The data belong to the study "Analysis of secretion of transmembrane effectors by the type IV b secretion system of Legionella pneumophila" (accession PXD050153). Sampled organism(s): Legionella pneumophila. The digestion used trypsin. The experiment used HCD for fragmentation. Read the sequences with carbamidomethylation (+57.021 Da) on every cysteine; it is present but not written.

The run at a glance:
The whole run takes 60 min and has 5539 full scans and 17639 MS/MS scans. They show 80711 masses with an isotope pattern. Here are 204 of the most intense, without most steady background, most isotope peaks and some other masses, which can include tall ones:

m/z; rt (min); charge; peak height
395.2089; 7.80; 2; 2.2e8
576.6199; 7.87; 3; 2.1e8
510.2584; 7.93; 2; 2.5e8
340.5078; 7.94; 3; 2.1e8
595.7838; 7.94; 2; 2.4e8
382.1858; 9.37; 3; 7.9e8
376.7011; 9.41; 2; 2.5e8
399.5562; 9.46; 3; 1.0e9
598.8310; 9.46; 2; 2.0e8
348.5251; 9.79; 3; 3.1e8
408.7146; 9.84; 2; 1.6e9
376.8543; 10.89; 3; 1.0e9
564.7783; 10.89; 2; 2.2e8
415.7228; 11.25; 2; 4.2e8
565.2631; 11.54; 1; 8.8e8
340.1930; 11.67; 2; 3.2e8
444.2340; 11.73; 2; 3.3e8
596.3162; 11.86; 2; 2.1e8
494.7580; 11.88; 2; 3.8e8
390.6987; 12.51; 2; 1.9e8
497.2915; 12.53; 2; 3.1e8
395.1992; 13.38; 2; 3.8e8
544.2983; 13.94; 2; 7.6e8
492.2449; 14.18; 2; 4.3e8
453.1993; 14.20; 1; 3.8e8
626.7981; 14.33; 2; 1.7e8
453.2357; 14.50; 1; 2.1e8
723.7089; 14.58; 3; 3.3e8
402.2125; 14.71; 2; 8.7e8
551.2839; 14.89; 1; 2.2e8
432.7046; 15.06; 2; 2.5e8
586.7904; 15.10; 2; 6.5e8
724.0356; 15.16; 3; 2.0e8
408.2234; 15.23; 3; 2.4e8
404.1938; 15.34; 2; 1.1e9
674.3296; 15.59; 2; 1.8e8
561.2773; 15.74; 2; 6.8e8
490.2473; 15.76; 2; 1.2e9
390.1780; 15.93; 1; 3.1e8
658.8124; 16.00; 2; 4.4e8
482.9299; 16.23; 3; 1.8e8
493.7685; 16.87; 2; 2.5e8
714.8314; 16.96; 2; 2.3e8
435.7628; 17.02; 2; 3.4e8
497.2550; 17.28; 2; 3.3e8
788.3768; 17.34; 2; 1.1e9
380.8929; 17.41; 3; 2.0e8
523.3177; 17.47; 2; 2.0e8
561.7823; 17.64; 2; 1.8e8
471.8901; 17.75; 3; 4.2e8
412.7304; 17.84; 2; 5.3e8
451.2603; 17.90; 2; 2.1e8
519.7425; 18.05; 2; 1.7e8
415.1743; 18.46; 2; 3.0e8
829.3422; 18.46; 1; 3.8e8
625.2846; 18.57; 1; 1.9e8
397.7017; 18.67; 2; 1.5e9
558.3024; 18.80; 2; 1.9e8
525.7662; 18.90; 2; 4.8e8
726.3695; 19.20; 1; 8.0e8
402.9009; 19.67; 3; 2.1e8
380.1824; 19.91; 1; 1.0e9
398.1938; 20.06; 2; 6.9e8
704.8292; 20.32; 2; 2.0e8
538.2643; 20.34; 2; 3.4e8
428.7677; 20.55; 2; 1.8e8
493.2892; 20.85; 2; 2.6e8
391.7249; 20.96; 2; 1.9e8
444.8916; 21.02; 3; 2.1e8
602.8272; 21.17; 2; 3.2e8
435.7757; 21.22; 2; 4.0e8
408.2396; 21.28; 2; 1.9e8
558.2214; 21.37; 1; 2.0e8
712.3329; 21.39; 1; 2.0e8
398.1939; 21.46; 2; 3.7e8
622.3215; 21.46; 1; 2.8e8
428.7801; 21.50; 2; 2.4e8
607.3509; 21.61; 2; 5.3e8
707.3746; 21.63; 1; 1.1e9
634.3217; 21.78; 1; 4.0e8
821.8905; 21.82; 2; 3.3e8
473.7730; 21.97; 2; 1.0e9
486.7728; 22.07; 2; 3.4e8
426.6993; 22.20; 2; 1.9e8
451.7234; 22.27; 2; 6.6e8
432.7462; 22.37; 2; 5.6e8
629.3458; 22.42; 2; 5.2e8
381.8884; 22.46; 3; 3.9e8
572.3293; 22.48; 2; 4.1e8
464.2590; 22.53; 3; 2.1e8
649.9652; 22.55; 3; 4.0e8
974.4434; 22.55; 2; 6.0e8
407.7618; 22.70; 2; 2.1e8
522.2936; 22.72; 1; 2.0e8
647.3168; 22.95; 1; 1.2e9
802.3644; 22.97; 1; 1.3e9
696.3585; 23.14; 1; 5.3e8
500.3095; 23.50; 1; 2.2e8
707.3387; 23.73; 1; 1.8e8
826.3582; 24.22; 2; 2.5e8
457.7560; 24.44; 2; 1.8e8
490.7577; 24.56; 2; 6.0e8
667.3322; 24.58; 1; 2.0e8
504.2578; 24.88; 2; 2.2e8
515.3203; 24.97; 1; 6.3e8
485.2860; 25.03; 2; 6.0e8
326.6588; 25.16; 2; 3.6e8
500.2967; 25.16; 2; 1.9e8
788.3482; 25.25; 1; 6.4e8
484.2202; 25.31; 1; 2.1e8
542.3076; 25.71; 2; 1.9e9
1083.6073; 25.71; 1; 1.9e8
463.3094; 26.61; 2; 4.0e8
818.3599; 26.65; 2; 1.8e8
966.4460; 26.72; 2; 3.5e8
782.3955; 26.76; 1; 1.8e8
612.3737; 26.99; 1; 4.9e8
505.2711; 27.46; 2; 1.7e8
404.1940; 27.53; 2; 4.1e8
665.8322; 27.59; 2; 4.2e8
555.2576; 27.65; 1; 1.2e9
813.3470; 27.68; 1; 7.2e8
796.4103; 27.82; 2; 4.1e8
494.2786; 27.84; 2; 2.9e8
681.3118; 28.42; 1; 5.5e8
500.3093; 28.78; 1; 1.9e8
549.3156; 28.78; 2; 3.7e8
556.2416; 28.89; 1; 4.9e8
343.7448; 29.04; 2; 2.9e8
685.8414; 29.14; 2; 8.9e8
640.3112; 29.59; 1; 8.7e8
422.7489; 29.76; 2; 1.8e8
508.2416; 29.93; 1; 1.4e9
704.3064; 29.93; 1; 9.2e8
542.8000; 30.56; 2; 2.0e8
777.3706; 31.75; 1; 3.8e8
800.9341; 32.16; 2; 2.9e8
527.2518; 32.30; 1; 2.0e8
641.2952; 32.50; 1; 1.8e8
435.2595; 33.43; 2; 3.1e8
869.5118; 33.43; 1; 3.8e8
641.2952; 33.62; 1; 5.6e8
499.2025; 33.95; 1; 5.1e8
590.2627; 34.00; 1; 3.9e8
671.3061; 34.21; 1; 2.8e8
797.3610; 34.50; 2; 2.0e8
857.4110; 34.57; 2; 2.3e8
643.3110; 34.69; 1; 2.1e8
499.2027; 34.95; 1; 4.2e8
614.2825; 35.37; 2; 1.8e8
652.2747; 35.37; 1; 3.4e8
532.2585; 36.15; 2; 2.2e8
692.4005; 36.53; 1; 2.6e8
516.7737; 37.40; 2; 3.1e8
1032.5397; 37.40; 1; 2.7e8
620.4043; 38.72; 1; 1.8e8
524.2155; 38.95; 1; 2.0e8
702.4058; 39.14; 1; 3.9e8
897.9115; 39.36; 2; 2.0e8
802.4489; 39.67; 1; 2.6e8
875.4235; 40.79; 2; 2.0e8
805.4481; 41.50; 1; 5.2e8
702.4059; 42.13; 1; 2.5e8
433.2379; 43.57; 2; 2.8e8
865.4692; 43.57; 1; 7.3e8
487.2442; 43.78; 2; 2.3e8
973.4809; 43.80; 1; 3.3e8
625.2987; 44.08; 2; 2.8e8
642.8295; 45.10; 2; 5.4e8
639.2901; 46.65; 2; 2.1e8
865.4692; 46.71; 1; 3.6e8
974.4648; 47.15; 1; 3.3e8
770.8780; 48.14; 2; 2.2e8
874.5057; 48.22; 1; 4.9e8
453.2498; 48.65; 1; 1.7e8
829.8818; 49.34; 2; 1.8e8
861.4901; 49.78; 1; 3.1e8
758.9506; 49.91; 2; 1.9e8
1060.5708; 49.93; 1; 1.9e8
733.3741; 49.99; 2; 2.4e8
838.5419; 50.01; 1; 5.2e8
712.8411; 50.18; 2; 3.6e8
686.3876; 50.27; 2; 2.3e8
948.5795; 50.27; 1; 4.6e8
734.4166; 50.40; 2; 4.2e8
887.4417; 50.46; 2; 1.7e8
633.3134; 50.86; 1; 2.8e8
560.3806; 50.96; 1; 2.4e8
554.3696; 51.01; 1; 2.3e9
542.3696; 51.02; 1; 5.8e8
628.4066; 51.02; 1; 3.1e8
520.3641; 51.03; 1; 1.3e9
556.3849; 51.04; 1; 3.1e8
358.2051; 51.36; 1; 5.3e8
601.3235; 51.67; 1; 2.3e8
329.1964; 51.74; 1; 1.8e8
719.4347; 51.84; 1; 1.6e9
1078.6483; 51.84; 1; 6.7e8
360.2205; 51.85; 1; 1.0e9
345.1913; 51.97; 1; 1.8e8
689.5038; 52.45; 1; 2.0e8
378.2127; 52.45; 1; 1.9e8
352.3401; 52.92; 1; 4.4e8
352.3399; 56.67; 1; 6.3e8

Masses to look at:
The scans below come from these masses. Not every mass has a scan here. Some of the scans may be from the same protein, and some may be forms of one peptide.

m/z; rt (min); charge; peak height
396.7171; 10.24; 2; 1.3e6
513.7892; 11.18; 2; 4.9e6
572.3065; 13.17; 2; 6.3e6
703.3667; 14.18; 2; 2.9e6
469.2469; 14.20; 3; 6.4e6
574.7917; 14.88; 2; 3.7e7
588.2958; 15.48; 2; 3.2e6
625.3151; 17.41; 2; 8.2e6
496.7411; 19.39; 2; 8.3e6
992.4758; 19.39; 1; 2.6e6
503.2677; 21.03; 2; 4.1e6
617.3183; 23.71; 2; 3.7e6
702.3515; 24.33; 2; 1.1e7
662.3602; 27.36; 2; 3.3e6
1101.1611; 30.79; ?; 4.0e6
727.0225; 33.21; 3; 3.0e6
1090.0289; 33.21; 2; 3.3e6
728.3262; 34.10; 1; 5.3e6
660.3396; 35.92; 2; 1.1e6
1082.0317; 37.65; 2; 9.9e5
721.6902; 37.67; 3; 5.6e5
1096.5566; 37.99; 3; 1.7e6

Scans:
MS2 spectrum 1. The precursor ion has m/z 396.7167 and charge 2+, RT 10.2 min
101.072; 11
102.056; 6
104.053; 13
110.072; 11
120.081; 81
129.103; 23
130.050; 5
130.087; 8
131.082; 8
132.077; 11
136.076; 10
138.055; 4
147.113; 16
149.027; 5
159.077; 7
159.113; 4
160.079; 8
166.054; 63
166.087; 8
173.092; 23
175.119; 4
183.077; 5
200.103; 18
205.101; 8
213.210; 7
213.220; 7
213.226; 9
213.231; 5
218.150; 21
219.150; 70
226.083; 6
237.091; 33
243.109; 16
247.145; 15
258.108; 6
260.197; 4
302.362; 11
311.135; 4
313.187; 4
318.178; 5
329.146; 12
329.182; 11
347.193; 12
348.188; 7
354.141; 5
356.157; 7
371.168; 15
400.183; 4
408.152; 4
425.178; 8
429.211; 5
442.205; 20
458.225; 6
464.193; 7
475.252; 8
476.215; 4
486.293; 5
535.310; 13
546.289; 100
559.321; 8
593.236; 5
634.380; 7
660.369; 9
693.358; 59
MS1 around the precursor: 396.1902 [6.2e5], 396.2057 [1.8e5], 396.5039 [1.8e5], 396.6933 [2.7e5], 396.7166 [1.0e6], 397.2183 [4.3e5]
Peptide: VFAQEAK (confidence 0.99)
Protein: Protein translocase subunit SecE (secE, A0A129GB79)
Peaks accounted for: y1 at 147.113 | y2 at 218.150 | y3 at 347.193 | y4 at 475.252 | y5 at 546.289 | y6 at 693.358 | b2 at 247.145 | y1-18 at 129.103 | y1-17 at 130.087 | y3-18 at 329.182 | y4-17 at 458.225 | b4-17 at 429.211 | a2 at 219.150 | internal-AQ at 200.103 | internal-QE at 258.108 | internal-AQE-18 at 311.135 | internal-AQE at 329.146 | internal-AQEA at 400.183 | internal-FAQE at 476.215 | immonium Q at 101.072 | immonium E at 102.056 | immonium F at 120.081

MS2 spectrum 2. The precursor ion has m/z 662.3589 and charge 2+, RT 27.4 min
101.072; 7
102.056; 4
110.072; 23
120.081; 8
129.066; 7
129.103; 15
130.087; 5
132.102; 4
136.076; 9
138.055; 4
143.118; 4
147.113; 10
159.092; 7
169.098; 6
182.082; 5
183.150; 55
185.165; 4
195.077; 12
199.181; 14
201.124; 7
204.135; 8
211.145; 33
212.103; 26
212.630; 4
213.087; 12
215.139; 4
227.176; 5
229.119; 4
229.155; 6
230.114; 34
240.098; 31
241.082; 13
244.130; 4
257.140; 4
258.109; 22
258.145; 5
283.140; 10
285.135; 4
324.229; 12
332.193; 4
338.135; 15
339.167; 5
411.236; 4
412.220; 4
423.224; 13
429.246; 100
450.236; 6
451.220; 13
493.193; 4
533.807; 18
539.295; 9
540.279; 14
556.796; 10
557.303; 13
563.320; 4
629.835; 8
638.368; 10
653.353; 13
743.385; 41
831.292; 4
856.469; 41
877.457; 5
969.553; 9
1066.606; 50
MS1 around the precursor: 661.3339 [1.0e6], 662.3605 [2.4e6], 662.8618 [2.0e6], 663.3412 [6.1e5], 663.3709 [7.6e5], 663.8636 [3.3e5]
Peptide: QEPIIWQPGQK (confidence 0.99)
Protein: SURF1-like protein (JBJ86_08900, A0AAN5T0U8)
Peaks accounted for: y1 at 147.113 | y3 at 332.193 | y4 at 429.246 | y5 at 557.303 | y6 at 743.385 | y7 at 856.469 | y8 at 969.553 | y9 at 1066.606 | y9^2+ at 533.807 | b2 at 258.109 | y1-18 at 129.103 | y1-17 at 130.087 | y2-17 at 258.145 | y4-18 at 411.236 | y4-17 at 412.220 | y5-17 at 540.279 | b2-18 at 240.098 | b2-17 at 241.082 | b3-17 at 338.135 | b4-18 at 450.236 | b4-17 at 451.220 | b5-18 at 563.320 | b7-18 at 877.457 | a1 at 101.072 | a2 at 230.114 | prec-18^2+ at 653.353 | internal-PI-28 at 183.150 | internal-II-28 at 199.181 | internal-PI at 211.145 | internal-II at 227.176 | internal-QPG at 283.140 | internal-PII at 324.229 | internal-PIIWQ at 638.368 | immonium E at 102.056 | immonium W at 159.092

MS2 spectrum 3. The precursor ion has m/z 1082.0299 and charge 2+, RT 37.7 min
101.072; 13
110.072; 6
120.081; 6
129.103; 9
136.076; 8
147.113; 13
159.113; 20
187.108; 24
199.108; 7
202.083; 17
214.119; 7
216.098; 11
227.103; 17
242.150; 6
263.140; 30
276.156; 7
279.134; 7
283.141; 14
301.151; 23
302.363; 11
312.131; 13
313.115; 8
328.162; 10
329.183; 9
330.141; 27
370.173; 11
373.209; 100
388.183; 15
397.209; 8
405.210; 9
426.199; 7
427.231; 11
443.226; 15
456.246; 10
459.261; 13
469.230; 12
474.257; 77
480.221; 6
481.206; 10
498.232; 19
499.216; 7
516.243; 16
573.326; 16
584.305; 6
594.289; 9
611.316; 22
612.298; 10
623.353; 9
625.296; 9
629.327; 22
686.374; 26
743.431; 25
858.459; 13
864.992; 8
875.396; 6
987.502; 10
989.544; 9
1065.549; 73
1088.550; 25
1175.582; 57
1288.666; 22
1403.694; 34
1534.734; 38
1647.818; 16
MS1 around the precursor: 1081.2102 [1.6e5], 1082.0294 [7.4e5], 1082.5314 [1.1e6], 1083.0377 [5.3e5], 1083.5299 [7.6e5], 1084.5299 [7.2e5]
Peptide: SVNSQLMDLSTEDGLVTPEK (confidence 0.99)
Protein: NADH-quinone oxidoreductase subunit J (JBJ86_04405, A0AAN5PGL2)
Peaks accounted for: y1 at 147.113 | y2 at 276.156 | y3 at 373.209 | y4 at 474.257 | y5 at 573.326 | y7 at 743.431 | y8 at 858.459 | y9 at 987.502 | y10 at 1088.550 | y11 at 1175.582 | y12 at 1288.666 | y13 at 1403.694 | y14 at 1534.734 | y15 at 1647.818 | b2 at 187.108 | b3 at 301.151 | b4 at 388.183 | b5 at 516.243 | b6 at 629.327 | b8 at 875.396 | y1-18 at 129.103 | y4-18 at 456.246 | b3-18 at 283.141 | b4-18 at 370.173 | b5-18 at 498.232 | b5-17 at 499.216 | b6-18 at 611.316 | b6-17 at 612.298 | a2 at 159.113 | internal-TP at 199.108 | internal-NS at 202.083 | internal-VN at 214.119 | internal-SQ at 216.098 | internal-PE at 227.103 | internal-QL at 242.150 | internal-NSQ-18 at 312.131 | internal-SQL at 329.183 | internal-NSQ at 330.141 | internal-NSQL at 443.226 | immonium Q at 101.072

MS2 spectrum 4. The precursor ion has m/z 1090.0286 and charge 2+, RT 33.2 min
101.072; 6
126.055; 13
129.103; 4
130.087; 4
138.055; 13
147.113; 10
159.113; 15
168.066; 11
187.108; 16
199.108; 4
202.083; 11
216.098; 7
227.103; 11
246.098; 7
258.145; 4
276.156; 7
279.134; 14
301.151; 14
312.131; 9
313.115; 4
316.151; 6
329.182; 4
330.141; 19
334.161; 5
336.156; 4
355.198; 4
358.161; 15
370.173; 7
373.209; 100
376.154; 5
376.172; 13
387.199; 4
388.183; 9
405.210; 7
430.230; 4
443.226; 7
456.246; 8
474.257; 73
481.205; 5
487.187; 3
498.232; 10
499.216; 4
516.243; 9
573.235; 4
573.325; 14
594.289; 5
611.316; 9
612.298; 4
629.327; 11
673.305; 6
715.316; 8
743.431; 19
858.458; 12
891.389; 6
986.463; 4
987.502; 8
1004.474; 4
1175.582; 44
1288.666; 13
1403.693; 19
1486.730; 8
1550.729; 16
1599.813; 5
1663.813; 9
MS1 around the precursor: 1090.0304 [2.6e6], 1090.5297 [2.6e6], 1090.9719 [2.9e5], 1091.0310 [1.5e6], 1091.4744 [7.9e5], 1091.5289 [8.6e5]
Relative to scan 3, the neutral mass is about 16.00 Da heavier. Shared peaks include that scan's y4, y5, y7, y8, y9, y11, y12 and y13. Moved by the same mass: that scan's b8 to 891.389, y14 to 1550.729, y15 to 1663.813.
Peptide: SVNSQLM(+15.99)DLSTEDGLVTPEK (confidence 0.99)
Protein: NADH-quinone oxidoreductase subunit J (JBJ86_04405, A0AAN5PGL2)
Peaks accounted for: y1 at 147.113 | y2 at 276.156 | y3 at 373.209 | y4 at 474.257 | y5 at 573.325 | y7 at 743.431 | y8 at 858.458 | y9 at 987.502 | y11 at 1175.582 | y12 at 1288.666 | y13 at 1403.693 | y14 at 1550.729 | y15 at 1663.813 | b2 at 187.108 | b3 at 301.151 | b4 at 388.183 | b5 at 516.243 | b6 at 629.327 | b8 at 891.389 | b9 at 1004.474 | y1-18 at 129.103 | y1-17 at 130.087 | y2-18 at 258.145 | y3-18 at 355.198 | y4-18 at 456.246 | y14-64 at 1486.730 | y15-64 at 1599.813 | b4-18 at 370.173 | b5-18 at 498.232 | b5-17 at 499.216 | b6-18 at 611.316 | b6-17 at 612.298 | b9-18 at 986.463 | a2 at 159.113 | internal-TP at 199.108 | internal-NS at 202.083 | internal-SQ at 216.098 | internal-PE at 227.103 | internal-NSQ-18 at 312.131 | internal-DLS at 316.151 | internal-SQL at 329.182 | internal-NSQ at 330.141 | internal-LM(+15.99)D at 376.154 | internal-NSQL at 443.226 | immonium Q at 101.072

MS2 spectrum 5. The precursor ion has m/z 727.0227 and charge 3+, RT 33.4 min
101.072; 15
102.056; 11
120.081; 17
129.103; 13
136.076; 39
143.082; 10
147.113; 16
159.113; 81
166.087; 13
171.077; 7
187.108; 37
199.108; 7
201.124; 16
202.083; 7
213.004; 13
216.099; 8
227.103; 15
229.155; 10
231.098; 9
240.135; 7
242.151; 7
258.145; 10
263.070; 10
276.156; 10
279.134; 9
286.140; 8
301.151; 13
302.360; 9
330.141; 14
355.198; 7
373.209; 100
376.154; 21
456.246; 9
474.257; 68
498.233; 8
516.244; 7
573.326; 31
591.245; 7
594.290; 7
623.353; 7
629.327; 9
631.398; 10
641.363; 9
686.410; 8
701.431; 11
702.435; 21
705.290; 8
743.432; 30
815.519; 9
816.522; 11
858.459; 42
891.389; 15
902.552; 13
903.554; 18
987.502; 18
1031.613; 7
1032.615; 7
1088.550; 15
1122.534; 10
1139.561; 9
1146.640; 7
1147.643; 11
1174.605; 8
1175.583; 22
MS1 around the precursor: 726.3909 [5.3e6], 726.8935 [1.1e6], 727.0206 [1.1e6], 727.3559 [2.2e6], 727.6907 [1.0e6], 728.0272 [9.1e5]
Same neutral mass as scan 4, at another charge and at about the same time. Recurring here: scan 4's y2, y3, y4, y5, y7, y8, y9 and y11.
Peptide: SVNSQLM(+15.99)DLSTEDGLVTPEK (confidence 0.99)
Protein: NADH-quinone oxidoreductase subunit J (JBJ86_04405, A0AAN5PGL2)
Peaks accounted for: y1 at 147.113 | y2 at 276.156 | y3 at 373.209 | y4 at 474.257 | y5 at 573.326 | y6 at 686.410 | y7 at 743.432 | y8 at 858.459 | y9 at 987.502 | y10 at 1088.550 | y11 at 1175.583 | b2 at 187.108 | b3 at 301.151 | b5 at 516.244 | b6 at 629.327 | b8 at 891.389 | y1-18 at 129.103 | y2-18 at 258.145 | y3-18 at 355.198 | y4-18 at 456.246 | b5-18 at 498.233 | a2 at 159.113 | internal-TP at 199.108 | internal-LS at 201.124 | internal-NS at 202.083 | internal-SQ at 216.099 | internal-PE at 227.103 | internal-TE at 231.098 | internal-QL at 242.151 | internal-M(+15.99)D at 263.070 | internal-DGL at 286.140 | internal-NSQ at 330.141 | internal-LM(+15.99)D at 376.154 | immonium Q at 101.072 | immonium E at 102.056

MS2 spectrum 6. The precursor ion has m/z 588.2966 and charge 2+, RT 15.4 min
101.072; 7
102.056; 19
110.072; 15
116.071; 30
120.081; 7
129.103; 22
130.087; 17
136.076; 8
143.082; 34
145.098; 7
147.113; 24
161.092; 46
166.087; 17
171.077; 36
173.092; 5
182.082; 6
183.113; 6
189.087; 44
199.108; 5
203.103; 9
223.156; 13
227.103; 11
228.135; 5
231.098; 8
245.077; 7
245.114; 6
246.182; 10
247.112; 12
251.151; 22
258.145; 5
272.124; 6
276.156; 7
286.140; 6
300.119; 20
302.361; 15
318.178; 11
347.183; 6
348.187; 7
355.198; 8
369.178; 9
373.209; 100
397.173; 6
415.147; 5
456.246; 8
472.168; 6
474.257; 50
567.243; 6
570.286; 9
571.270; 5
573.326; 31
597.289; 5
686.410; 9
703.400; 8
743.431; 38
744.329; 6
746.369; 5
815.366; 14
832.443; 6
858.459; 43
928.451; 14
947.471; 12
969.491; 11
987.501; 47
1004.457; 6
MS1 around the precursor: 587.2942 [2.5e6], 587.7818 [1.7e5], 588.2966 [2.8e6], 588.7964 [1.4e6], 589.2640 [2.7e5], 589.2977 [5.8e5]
Compared with scan 3, this peptide measures about 987.47 Da lighter. Recurring here: that scan's y1, y2, y3, y4, y5, y7, y8 and y9.
Peptide: STEDGLVTPEK (confidence 0.99)
Protein: NADH-quinone oxidoreductase subunit J (JBJ86_04405, A0AAN5PGL2)
Peaks accounted for: y1 at 147.113 | y2 at 276.156 | y3 at 373.209 | y4 at 474.257 | y5 at 573.326 | y6 at 686.410 | y7 at 743.431 | y8 at 858.459 | y9 at 987.501 | b2 at 189.087 | y1-18 at 129.103 | y1-17 at 130.087 | y2-18 at 258.145 | y3-18 at 355.198 | y4-18 at 456.246 | y9-18 at 969.491 | b2-18 at 171.077 | b3-18 at 300.119 | b4-18 at 415.147 | b5-18 at 472.168 | a2 at 161.092 | internal-TP at 199.108 | internal-TE-28 at 203.103 | internal-PE at 227.103 | internal-TE at 231.098 | internal-ED at 245.077 | internal-DGL at 286.140 | immonium E at 102.056

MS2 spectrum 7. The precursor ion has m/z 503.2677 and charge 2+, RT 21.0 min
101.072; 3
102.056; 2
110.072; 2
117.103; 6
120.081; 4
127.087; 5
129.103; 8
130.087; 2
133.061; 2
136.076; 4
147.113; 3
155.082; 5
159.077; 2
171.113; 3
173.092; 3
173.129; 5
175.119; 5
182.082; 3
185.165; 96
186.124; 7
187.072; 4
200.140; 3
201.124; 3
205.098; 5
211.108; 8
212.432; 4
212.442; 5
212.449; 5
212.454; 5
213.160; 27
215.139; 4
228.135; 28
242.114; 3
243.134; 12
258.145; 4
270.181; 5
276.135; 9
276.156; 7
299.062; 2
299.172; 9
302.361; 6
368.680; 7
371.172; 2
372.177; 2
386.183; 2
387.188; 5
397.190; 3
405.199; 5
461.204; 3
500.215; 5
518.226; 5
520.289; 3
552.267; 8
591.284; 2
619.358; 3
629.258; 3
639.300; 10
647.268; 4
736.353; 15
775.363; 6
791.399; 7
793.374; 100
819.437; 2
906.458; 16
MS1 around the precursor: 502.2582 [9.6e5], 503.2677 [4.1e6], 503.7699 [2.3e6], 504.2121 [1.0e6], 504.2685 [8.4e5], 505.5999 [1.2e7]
Peptide: VLGPSFEEK (confidence 0.99)
Protein: SURF1-like protein (JBJ86_08900, A0AAN5T0U8)
Peaks accounted for: y1 at 147.113 | y2 at 276.156 | y3 at 405.199 | y4 at 552.267 | y5 at 639.300 | y6 at 736.353 | y6^2+ at 368.680 | y7 at 793.374 | y7^2+ at 397.190 | y8 at 906.458 | b2 at 213.160 | b3 at 270.181 | y1-18 at 129.103 | y1-17 at 130.087 | y2-18 at 258.145 | y3-18 at 387.188 | y7-18 at 775.363 | a2 at 185.165 | internal-GP-28 at 127.087 | internal-GP at 155.082 | internal-LG at 171.113 | internal-GPS at 242.114 | internal-PSFE at 461.204 | immonium E at 102.056 | immonium F at 120.081

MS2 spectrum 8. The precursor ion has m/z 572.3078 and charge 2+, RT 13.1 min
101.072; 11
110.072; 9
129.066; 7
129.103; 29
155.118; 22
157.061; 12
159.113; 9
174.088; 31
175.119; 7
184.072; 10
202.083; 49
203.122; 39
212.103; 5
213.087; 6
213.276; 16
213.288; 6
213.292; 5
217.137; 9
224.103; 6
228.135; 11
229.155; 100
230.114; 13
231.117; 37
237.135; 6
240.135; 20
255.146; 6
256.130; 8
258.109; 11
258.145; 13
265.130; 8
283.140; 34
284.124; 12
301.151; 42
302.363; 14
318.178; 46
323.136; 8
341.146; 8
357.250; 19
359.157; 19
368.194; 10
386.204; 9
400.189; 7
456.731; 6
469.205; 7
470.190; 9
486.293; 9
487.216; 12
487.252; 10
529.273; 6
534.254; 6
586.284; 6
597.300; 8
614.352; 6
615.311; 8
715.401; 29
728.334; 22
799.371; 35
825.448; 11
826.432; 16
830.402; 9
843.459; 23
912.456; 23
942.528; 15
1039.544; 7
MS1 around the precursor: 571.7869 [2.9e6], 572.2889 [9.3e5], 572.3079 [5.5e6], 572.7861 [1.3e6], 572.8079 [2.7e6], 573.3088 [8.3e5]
Peptide: NSVQTQEKPL (confidence 0.99)
Protein: NADH-quinone oxidoreductase subunit J (JBJ86_04405, A0AAN5PGL2)
Peaks accounted for: y2 at 229.155 | y3 at 357.250 | y4 at 486.293 | y5 at 614.352 | y6 at 715.401 | y7 at 843.459 | y8 at 942.528 | b2 at 202.083 | b3 at 301.151 | y7-18 at 825.448 | y7-17 at 826.432 | b2-18 at 184.072 | b3-18 at 283.140 | b3-17 at 284.124 | a2 at 174.088 | internal-TQE-18 at 341.146 | internal-TQE at 359.157 | internal-QEK-18 at 368.194 | internal-QEK at 386.204 | internal-QTQE at 487.216 | internal-TQEK at 487.252 | immonium Q at 101.072

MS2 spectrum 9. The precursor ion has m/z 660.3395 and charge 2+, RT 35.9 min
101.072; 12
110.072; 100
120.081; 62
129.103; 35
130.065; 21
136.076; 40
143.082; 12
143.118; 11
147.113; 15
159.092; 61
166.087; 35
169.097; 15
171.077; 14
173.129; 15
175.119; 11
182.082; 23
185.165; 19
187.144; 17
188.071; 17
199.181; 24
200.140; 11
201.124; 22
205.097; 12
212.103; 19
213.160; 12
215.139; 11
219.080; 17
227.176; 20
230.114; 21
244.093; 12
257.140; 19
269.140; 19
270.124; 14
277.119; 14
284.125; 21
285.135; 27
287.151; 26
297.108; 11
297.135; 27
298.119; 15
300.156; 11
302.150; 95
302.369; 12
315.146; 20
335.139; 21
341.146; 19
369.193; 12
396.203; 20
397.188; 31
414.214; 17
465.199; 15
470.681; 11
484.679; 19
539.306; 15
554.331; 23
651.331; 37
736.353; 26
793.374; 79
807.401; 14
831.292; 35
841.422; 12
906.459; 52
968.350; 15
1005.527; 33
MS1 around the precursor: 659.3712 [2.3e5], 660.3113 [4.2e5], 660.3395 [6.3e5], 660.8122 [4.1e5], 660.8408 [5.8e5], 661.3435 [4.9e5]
Compared with scan 7, this peptide measures about 314.14 Da heavier. The peaks in common include scan 7's y1, y6, y7, y7^2+ and y8.
Peptide: QWVLGPSFEEK (confidence 0.98)
Protein: SURF1-like protein (JBJ86_08900, A0AAN5T0U8)
Peaks accounted for: y1 at 147.113 | y6 at 736.353 | y7 at 793.374 | y7^2+ at 397.188 | y8 at 906.459 | y9 at 1005.527 | b2 at 315.146 | b3 at 414.214 | y1-18 at 129.103 | b2-18 at 297.135 | b2-17 at 298.119 | b3-18 at 396.203 | a1 at 101.072 | a2 at 287.151 | prec-18^2+ at 651.331 | immonium F at 120.081 | immonium W at 159.092

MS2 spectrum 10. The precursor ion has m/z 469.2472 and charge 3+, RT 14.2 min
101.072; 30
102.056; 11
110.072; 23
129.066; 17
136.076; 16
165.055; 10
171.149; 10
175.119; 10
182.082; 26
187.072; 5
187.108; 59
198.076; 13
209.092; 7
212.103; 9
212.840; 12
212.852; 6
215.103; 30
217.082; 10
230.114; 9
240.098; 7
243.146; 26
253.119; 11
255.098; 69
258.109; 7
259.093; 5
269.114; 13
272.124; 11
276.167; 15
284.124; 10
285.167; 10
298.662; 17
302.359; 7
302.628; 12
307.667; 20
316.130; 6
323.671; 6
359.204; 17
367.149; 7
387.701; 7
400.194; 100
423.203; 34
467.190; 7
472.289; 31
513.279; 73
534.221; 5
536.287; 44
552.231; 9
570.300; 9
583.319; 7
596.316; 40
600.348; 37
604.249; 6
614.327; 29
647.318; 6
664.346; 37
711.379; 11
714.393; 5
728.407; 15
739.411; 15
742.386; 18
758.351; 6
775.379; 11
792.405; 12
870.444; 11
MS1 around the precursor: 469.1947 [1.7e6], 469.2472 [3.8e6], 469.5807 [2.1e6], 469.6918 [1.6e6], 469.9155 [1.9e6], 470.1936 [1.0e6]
Peptide: RQDITQQIM(+15.99)TR (confidence 0.99)
Protein: NADH-quinone oxidoreductase subunit J (JBJ86_04405, A0AAN5PGL2)
Peaks accounted for: y1 at 175.119 | y2 at 276.167 | y3 at 423.203 | y3^2+ at 212.103 | y4 at 536.287 | y5 at 664.346 | y6 at 792.405 | b2 at 285.167 | b3 at 400.194 | b4 at 513.279 | b5 at 614.327 | b5^2+ at 307.667 | b6 at 742.386 | b7 at 870.444 | y3-64 at 359.204 | y4-64 at 472.289 | y5-64 at 600.348 | y5-17 at 647.318 | y5-18^2+ at 323.671 | y6-64 at 728.407 | y6-17 at 775.379 | y6-18^2+ at 387.701 | b5-18 at 596.316 | b5-18^2+ at 298.662 | a6 at 714.393 | internal-TQ at 230.114 | immonium Q at 101.072

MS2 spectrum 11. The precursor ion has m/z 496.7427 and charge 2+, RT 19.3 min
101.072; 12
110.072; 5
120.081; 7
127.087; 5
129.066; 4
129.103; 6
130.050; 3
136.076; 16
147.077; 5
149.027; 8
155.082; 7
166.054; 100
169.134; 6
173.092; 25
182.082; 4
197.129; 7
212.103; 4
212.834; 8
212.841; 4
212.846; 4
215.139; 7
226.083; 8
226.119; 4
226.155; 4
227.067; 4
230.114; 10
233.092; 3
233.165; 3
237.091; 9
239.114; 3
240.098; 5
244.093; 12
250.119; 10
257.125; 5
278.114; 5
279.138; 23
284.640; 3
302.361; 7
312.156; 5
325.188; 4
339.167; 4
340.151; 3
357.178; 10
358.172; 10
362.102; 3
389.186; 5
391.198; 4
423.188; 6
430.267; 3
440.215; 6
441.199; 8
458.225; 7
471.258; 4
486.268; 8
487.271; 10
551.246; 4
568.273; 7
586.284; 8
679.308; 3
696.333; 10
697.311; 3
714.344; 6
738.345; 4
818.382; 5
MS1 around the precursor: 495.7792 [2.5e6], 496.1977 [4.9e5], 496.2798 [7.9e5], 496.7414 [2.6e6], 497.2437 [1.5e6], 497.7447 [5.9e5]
Peptide: QDITQQIM(+15.99) (confidence 0.99)
Protein: NADH-quinone oxidoreductase subunit J (JBJ86_04405, A0AAN5PGL2)
Peaks accounted for: y1 at 166.054 | y2 at 279.138 | b2 at 244.093 | b3 at 357.178 | b4 at 458.225 | b5 at 586.284 | b6 at 714.344 | y2-64 at 215.139 | y3-18 at 389.186 | y4-64 at 471.258 | b2-18 at 226.083 | b2-17 at 227.067 | b3-18 at 339.167 | b3-17 at 340.151 | b4-18 at 440.215 | b4-17 at 441.199 | b5-18 at 568.273 | b6-18 at 696.333 | b6-17 at 697.311 | a1 at 101.072 | internal-TQ-18 at 212.103 | internal-TQ at 230.114 | internal-QQ at 257.125 | internal-TQQ at 358.172

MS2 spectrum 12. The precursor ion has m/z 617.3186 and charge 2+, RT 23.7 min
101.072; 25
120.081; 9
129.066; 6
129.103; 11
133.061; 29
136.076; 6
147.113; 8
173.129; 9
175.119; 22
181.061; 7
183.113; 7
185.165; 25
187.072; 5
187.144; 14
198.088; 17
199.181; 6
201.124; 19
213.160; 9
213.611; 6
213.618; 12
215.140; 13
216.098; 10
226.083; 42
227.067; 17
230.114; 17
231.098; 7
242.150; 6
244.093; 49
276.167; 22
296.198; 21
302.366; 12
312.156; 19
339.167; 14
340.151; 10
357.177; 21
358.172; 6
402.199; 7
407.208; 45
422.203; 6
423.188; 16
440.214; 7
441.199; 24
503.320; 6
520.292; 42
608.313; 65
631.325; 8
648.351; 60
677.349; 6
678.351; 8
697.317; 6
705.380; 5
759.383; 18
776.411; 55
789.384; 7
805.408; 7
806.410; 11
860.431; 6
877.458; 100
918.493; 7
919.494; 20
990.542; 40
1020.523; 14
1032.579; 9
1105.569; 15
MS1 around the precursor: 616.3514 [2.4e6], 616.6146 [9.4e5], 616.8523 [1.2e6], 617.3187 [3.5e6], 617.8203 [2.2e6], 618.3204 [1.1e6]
Relative to scan 11, the neutral mass is about 241.15 Da heavier. Recurring here: that scan's b2 and b3. Moved by the same mass: that scan's y1 to 407.208 (y3 here), y2 to 520.292 (y4 here).
Peptide: QDITQQIMTR (confidence 0.99)
Protein: NADH-quinone oxidoreductase subunit J (JBJ86_04405, A0AAN5PGL2)
Peaks accounted for: y1 at 175.119 | y2 at 276.167 | y3 at 407.208 | y4 at 520.292 | y5 at 648.351 | y6 at 776.411 | y7 at 877.458 | y8 at 990.542 | y9 at 1105.569 | b2 at 244.093 | b3 at 357.177 | y5-17 at 631.325 | y6-17 at 759.383 | y7-17 at 860.431 | b2-18 at 226.083 | b2-17 at 227.067 | b3-18 at 339.167 | b3-17 at 340.151 | b4-18 at 440.214 | b4-17 at 441.199 | b6-17 at 697.317 | a1 at 101.072 | a2 at 216.098 | prec-18^2+ at 608.313 | internal-IT-28 at 187.144 | internal-IT at 215.140 | internal-TQ at 230.114 | internal-QI at 242.150 | internal-TQQ at 358.172

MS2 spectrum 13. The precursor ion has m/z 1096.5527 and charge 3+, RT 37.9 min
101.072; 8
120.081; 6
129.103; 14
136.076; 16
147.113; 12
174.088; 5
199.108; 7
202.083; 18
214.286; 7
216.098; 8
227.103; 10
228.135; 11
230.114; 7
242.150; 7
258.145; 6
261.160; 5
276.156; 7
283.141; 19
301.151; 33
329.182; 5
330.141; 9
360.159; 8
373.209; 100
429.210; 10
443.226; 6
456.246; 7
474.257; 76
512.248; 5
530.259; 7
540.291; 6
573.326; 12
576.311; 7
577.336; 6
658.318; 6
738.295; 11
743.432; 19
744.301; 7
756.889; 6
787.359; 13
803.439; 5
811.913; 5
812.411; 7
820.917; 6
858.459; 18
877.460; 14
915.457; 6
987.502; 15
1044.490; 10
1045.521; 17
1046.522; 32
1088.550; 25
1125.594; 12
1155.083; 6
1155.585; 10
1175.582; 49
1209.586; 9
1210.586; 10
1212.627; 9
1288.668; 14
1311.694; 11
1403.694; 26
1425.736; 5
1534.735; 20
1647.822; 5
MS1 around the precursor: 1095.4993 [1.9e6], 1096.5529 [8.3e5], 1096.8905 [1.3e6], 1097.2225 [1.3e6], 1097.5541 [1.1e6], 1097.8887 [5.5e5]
Relative to scan 3, the neutral mass is about 1124.59 Da heavier. The peaks in common include that scan's y8, y9, y10, y11, y12, y13, y14 and y15. Moved by the same mass: that scan's b2 to 1311.694 (b12 here), b3 to 1425.736 (b13 here).
Peptide: NSVQTQEKPLSVNSQLMDLSTEDGLVTPEK (confidence 0.99)
Protein: NADH-quinone oxidoreductase subunit J (JBJ86_04405, A0AAN5PGL2)
Peaks accounted for: y1 at 147.113 | y2 at 276.156 | y3 at 373.209 | y4 at 474.257 | y5 at 573.326 | y7 at 743.432 | y8 at 858.459 | y9 at 987.502 | y10 at 1088.550 | y11 at 1175.582 | y12 at 1288.668 | y13 at 1403.694 | y14 at 1534.735 | y15 at 1647.822 | b2 at 202.083 | b3 at 301.151 | b4 at 429.210 | b5 at 530.259 | b6 at 658.318 | b7 at 787.359 | b8 at 915.457 | b10 at 1125.594 | b11 at 1212.627 | b12 at 1311.694 | b13 at 1425.736 | b14^2+ at 756.889 | b15^2+ at 820.917 | b16^2+ at 877.460 | y1-18 at 129.103 | y2-18 at 258.145 | y4-18 at 456.246 | b3-18 at 283.141 | b5-18 at 512.248 | b15-18^2+ at 811.913 | b15-17^2+ at 812.411 | a2 at 174.088 | internal-TP at 199.108 | internal-SQ at 216.098 | internal-PE at 227.103 | internal-VQ at 228.135 | internal-QT at 230.114 | internal-QL at 242.150 | internal-VQT at 329.182 | internal-NSQ at 330.141 | internal-LMD at 360.159 | internal-NSQL at 443.226 | immonium Q at 101.072

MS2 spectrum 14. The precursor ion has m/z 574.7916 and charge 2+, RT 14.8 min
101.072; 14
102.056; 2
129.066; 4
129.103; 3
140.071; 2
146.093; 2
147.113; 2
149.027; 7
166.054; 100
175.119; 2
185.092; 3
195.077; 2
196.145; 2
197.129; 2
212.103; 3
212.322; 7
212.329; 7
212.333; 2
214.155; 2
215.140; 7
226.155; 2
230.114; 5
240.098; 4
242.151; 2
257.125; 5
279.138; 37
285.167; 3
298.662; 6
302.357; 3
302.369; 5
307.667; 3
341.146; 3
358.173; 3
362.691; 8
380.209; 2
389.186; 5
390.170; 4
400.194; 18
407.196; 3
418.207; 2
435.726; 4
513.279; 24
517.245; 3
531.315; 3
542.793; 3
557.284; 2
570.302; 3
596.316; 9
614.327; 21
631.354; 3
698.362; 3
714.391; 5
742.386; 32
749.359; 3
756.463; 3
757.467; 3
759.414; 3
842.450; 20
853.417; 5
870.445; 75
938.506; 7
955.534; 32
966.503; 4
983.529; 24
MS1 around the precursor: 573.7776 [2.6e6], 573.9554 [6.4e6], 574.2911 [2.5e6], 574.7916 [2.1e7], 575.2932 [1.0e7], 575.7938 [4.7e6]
Compared with scan 11, this peptide measures about 156.10 Da heavier. Recurring here: that scan's y1 and y2. Moved by the same mass: that scan's b2 to 400.194 (b3 here), b3 to 513.279 (b4 here), b4 to 614.327 (b5 here), b5 to 742.386 (b6 here), b6 to 870.445 (b7 here).
Peptide: RQDITQQIM(+15.99) (confidence 0.99)
Protein: NADH-quinone oxidoreductase subunit J (JBJ86_04405, A0AAN5PGL2)
Peaks accounted for: y1 at 166.054 | y2 at 279.138 | y3 at 407.196 | b2 at 285.167 | b3 at 400.194 | b4 at 513.279 | b5 at 614.327 | b5^2+ at 307.667 | b6 at 742.386 | b7 at 870.445 | b7^2+ at 435.726 | b8 at 983.529 | y1-64 at 102.056 | y2-64 at 215.140 | y3-18 at 389.186 | y3-17 at 390.170 | y4-18 at 517.245 | b5-18 at 596.316 | b5-18^2+ at 298.662 | b6-18^2+ at 362.691 | b7-17 at 853.417 | b8-17 at 966.503 | a6 at 714.391 | a7 at 842.450 | a8 at 955.534 | prec-64^2+ at 542.793 | internal-TQ-18 at 212.103 | internal-QI-28 at 214.155 | internal-TQ at 230.114 | internal-QI at 242.151 | internal-QQ at 257.125 | internal-TQQ at 358.173 | immonium Q at 101.072

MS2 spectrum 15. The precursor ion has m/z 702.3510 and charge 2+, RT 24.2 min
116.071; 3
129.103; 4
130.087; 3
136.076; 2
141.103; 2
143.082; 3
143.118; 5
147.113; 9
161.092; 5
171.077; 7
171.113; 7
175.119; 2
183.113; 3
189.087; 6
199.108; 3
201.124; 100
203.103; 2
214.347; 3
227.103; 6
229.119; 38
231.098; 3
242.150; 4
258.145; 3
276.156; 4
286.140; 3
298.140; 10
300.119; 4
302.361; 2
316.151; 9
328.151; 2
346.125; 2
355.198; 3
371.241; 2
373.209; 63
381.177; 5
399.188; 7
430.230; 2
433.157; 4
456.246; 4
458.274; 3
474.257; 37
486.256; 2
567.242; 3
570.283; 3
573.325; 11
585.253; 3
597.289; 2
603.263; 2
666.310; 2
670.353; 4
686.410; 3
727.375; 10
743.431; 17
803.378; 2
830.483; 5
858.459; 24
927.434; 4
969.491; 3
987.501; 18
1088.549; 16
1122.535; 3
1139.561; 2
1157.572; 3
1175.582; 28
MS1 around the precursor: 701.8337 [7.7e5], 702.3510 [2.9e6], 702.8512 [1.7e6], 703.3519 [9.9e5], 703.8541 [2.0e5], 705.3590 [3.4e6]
Compared with scan 6, the neutral mass is about 228.11 Da heavier. Shared peaks include that scan's y2, y3, y4, y5, y6, y7, y8 and y9.
Peptide: DLSTEDGLVTPEK (confidence 0.99)
Protein: NADH-quinone oxidoreductase subunit J (JBJ86_04405, A0AAN5PGL2)
Peaks accounted for: y1 at 147.113 | y2 at 276.156 | y3 at 373.209 | y4 at 474.257 | y5 at 573.325 | y6 at 686.410 | y7 at 743.431 | y8 at 858.459 | y9 at 987.501 | y10 at 1088.549 | y11 at 1175.582 | b2 at 229.119 | b3 at 316.151 | y1-18 at 129.103 | y1-17 at 130.087 | y2-18 at 258.145 | y3-18 at 355.198 | y4-18 at 456.246 | y9-18 at 969.491 | y11-18 at 1157.572 | b3-18 at 298.140 | b4-18 at 399.188 | a2 at 201.124 | internal-GL-28 at 143.118 | internal-ST-28 at 161.092 | internal-ST-18 at 171.077 | internal-GL at 171.113 | internal-ST at 189.087 | internal-TP at 199.108 | internal-TE-28 at 203.103 | internal-PE at 227.103 | internal-TE at 231.098 | internal-DGL at 286.140 | internal-TPE at 328.151 | internal-TED at 346.125 | internal-STED at 433.157

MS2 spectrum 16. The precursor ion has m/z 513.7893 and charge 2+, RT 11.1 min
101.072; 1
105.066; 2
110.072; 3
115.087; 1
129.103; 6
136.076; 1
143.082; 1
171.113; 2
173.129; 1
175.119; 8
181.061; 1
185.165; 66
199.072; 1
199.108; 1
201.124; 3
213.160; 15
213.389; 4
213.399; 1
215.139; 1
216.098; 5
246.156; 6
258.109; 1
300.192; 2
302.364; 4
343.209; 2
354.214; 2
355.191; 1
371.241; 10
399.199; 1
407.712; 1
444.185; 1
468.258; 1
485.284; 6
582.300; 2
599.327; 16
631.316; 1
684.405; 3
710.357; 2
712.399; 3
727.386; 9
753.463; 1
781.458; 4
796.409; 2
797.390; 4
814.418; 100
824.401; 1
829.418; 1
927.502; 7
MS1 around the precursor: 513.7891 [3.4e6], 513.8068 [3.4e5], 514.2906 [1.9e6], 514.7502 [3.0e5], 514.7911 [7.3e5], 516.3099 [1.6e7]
Peptide: VISQNNPVR (confidence 0.99)
Protein: NADH-quinone oxidoreductase subunit J (JBJ86_04405, A0AAN5PGL2)
Peaks accounted for: y1 at 175.119 | y3 at 371.241 | y4 at 485.284 | y5 at 599.327 | y6 at 727.386 | y7 at 814.418 | y7^2+ at 407.712 | y8 at 927.502 | b2 at 213.160 | b3 at 300.192 | y3-17 at 354.214 | y4-17 at 468.258 | y5-17 at 582.300 | y6-17 at 710.357 | y7-18 at 796.409 | y7-17 at 797.390 | y7-17^2+ at 399.199 | a2 at 185.165 | internal-IS-28 at 173.129 | internal-IS at 201.124 | internal-SQ at 216.098 | internal-SQNN at 444.185 | immonium Q at 101.072

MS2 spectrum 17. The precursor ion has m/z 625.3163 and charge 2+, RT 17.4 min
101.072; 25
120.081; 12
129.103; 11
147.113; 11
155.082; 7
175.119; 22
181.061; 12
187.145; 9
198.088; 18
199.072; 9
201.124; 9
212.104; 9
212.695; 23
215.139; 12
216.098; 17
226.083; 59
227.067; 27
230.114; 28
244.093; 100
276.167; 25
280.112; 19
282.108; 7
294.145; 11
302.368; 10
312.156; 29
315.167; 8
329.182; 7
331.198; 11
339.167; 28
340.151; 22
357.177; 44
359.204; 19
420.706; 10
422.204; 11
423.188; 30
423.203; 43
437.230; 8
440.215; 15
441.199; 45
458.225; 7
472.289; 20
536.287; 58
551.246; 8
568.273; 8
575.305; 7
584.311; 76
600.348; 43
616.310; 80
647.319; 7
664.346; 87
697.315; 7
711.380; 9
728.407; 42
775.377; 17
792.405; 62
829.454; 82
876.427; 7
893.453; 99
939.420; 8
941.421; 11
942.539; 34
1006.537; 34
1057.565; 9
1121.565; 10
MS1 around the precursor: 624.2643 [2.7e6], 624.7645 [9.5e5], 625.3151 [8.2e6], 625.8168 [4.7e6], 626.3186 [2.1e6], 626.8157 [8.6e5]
Against scan 12, this peptide measures about 16.00 Da heavier. Shared peaks include scan 12's b2, b3, y1 and y2. Moved by the same mass: scan 12's y3 to 423.203, y4 to 536.287, y5 to 664.346, y6 to 792.405, y7 to 893.453.
Peptide: QDITQQIM(+15.99)TR (confidence 0.99)
Protein: NADH-quinone oxidoreductase subunit J (JBJ86_04405, A0AAN5PGL2)
Peaks accounted for: y1 at 175.119 | y2 at 276.167 | y3 at 423.203 | y4 at 536.287 | y5 at 664.346 | y6 at 792.405 | y7 at 893.453 | y8 at 1006.537 | y9 at 1121.565 | b2 at 244.093 | b3 at 357.177 | b4 at 458.225 | y3-64 at 359.204 | y4-64 at 472.289 | y5-64 at 600.348 | y5-17 at 647.319 | y6-64 at 728.407 | y6-17 at 775.377 | y7-64 at 829.454 | y7-17 at 876.427 | y8-64 at 942.539 | y9-64 at 1057.565 | b2-18 at 226.083 | b2-17 at 227.067 | b3-18 at 339.167 | b3-17 at 340.151 | b4-18 at 440.215 | b4-17 at 441.199 | b5-18 at 568.273 | b6-17 at 697.315 | a1 at 101.072 | a2 at 216.098 | a3 at 329.182 | prec-18^2+ at 616.310 | internal-IT-28 at 187.145 | internal-TQ-18 at 212.104 | internal-IT at 215.139 | internal-TQ at 230.114

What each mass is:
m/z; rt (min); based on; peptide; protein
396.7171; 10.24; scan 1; VFAQEAK; secE
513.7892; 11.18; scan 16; VISQNNPVR; NADH-quinone oxidoreductase subunit J (A0AAN5PGL2)
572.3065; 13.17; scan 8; NSVQTQEKPL; NADH-quinone oxidoreductase subunit J (A0AAN5PGL2)
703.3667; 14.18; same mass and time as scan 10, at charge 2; RQDITQQIM(+15.99)TR; NADH-quinone oxidoreductase subunit J (A0AAN5PGL2)
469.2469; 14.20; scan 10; RQDITQQIM(+15.99)TR; NADH-quinone oxidoreductase subunit J (A0AAN5PGL2)
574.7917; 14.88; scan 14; RQDITQQIM(+15.99); NADH-quinone oxidoreductase subunit J (A0AAN5PGL2)
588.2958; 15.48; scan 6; STEDGLVTPEK; NADH-quinone oxidoreductase subunit J (A0AAN5PGL2)
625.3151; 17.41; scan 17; QDITQQIM(+15.99)TR; NADH-quinone oxidoreductase subunit J (A0AAN5PGL2)
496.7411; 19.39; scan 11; QDITQQIM(+15.99); NADH-quinone oxidoreductase subunit J (A0AAN5PGL2)
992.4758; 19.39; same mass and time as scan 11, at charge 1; QDITQQIM(+15.99); NADH-quinone oxidoreductase subunit J (A0AAN5PGL2)
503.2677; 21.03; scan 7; VLGPSFEEK; SURF1-like protein (A0AAN5T0U8)
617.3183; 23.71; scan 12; QDITQQIMTR; NADH-quinone oxidoreductase subunit J (A0AAN5PGL2)
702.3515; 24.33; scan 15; DLSTEDGLVTPEK; NADH-quinone oxidoreductase subunit J (A0AAN5PGL2)
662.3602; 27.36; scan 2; QEPIIWQPGQK; SURF1-like protein (A0AAN5T0U8)
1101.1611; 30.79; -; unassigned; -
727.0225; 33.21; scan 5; SVNSQLM(+15.99)DLSTEDGLVTPEK; NADH-quinone oxidoreductase subunit J (A0AAN5PGL2)
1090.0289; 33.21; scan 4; SVNSQLM(+15.99)DLSTEDGLVTPEK; NADH-quinone oxidoreductase subunit J (A0AAN5PGL2)
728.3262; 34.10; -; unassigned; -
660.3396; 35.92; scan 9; QWVLGPSFEEK; SURF1-like protein (A0AAN5T0U8)
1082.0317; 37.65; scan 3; SVNSQLMDLSTEDGLVTPEK; NADH-quinone oxidoreductase subunit J (A0AAN5PGL2)
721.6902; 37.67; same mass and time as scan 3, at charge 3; SVNSQLMDLSTEDGLVTPEK; NADH-quinone oxidoreductase subunit J (A0AAN5PGL2)
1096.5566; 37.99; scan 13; NSVQTQEKPLSVNSQLMDLSTEDGLVTPEK; NADH-quinone oxidoreductase subunit J (A0AAN5PGL2)

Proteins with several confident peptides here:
- Scans 2, 7 and 9: 3 peptides of SURF1-like protein (JBJ86_08900, A0AAN5T0U8). These scans cover residues 55-65 and 150-160 of its 242 residues.
- Scans 3, 4, 5, 6, 8, 10, 11, 12, 13, 14, 15, 16 and 17: 10 peptides of NADH-quinone oxidoreductase subunit J (JBJ86_04405, A0AAN5PGL2). These scans cover residues 24-32, 119-148 and 195-205 of its 219 residues.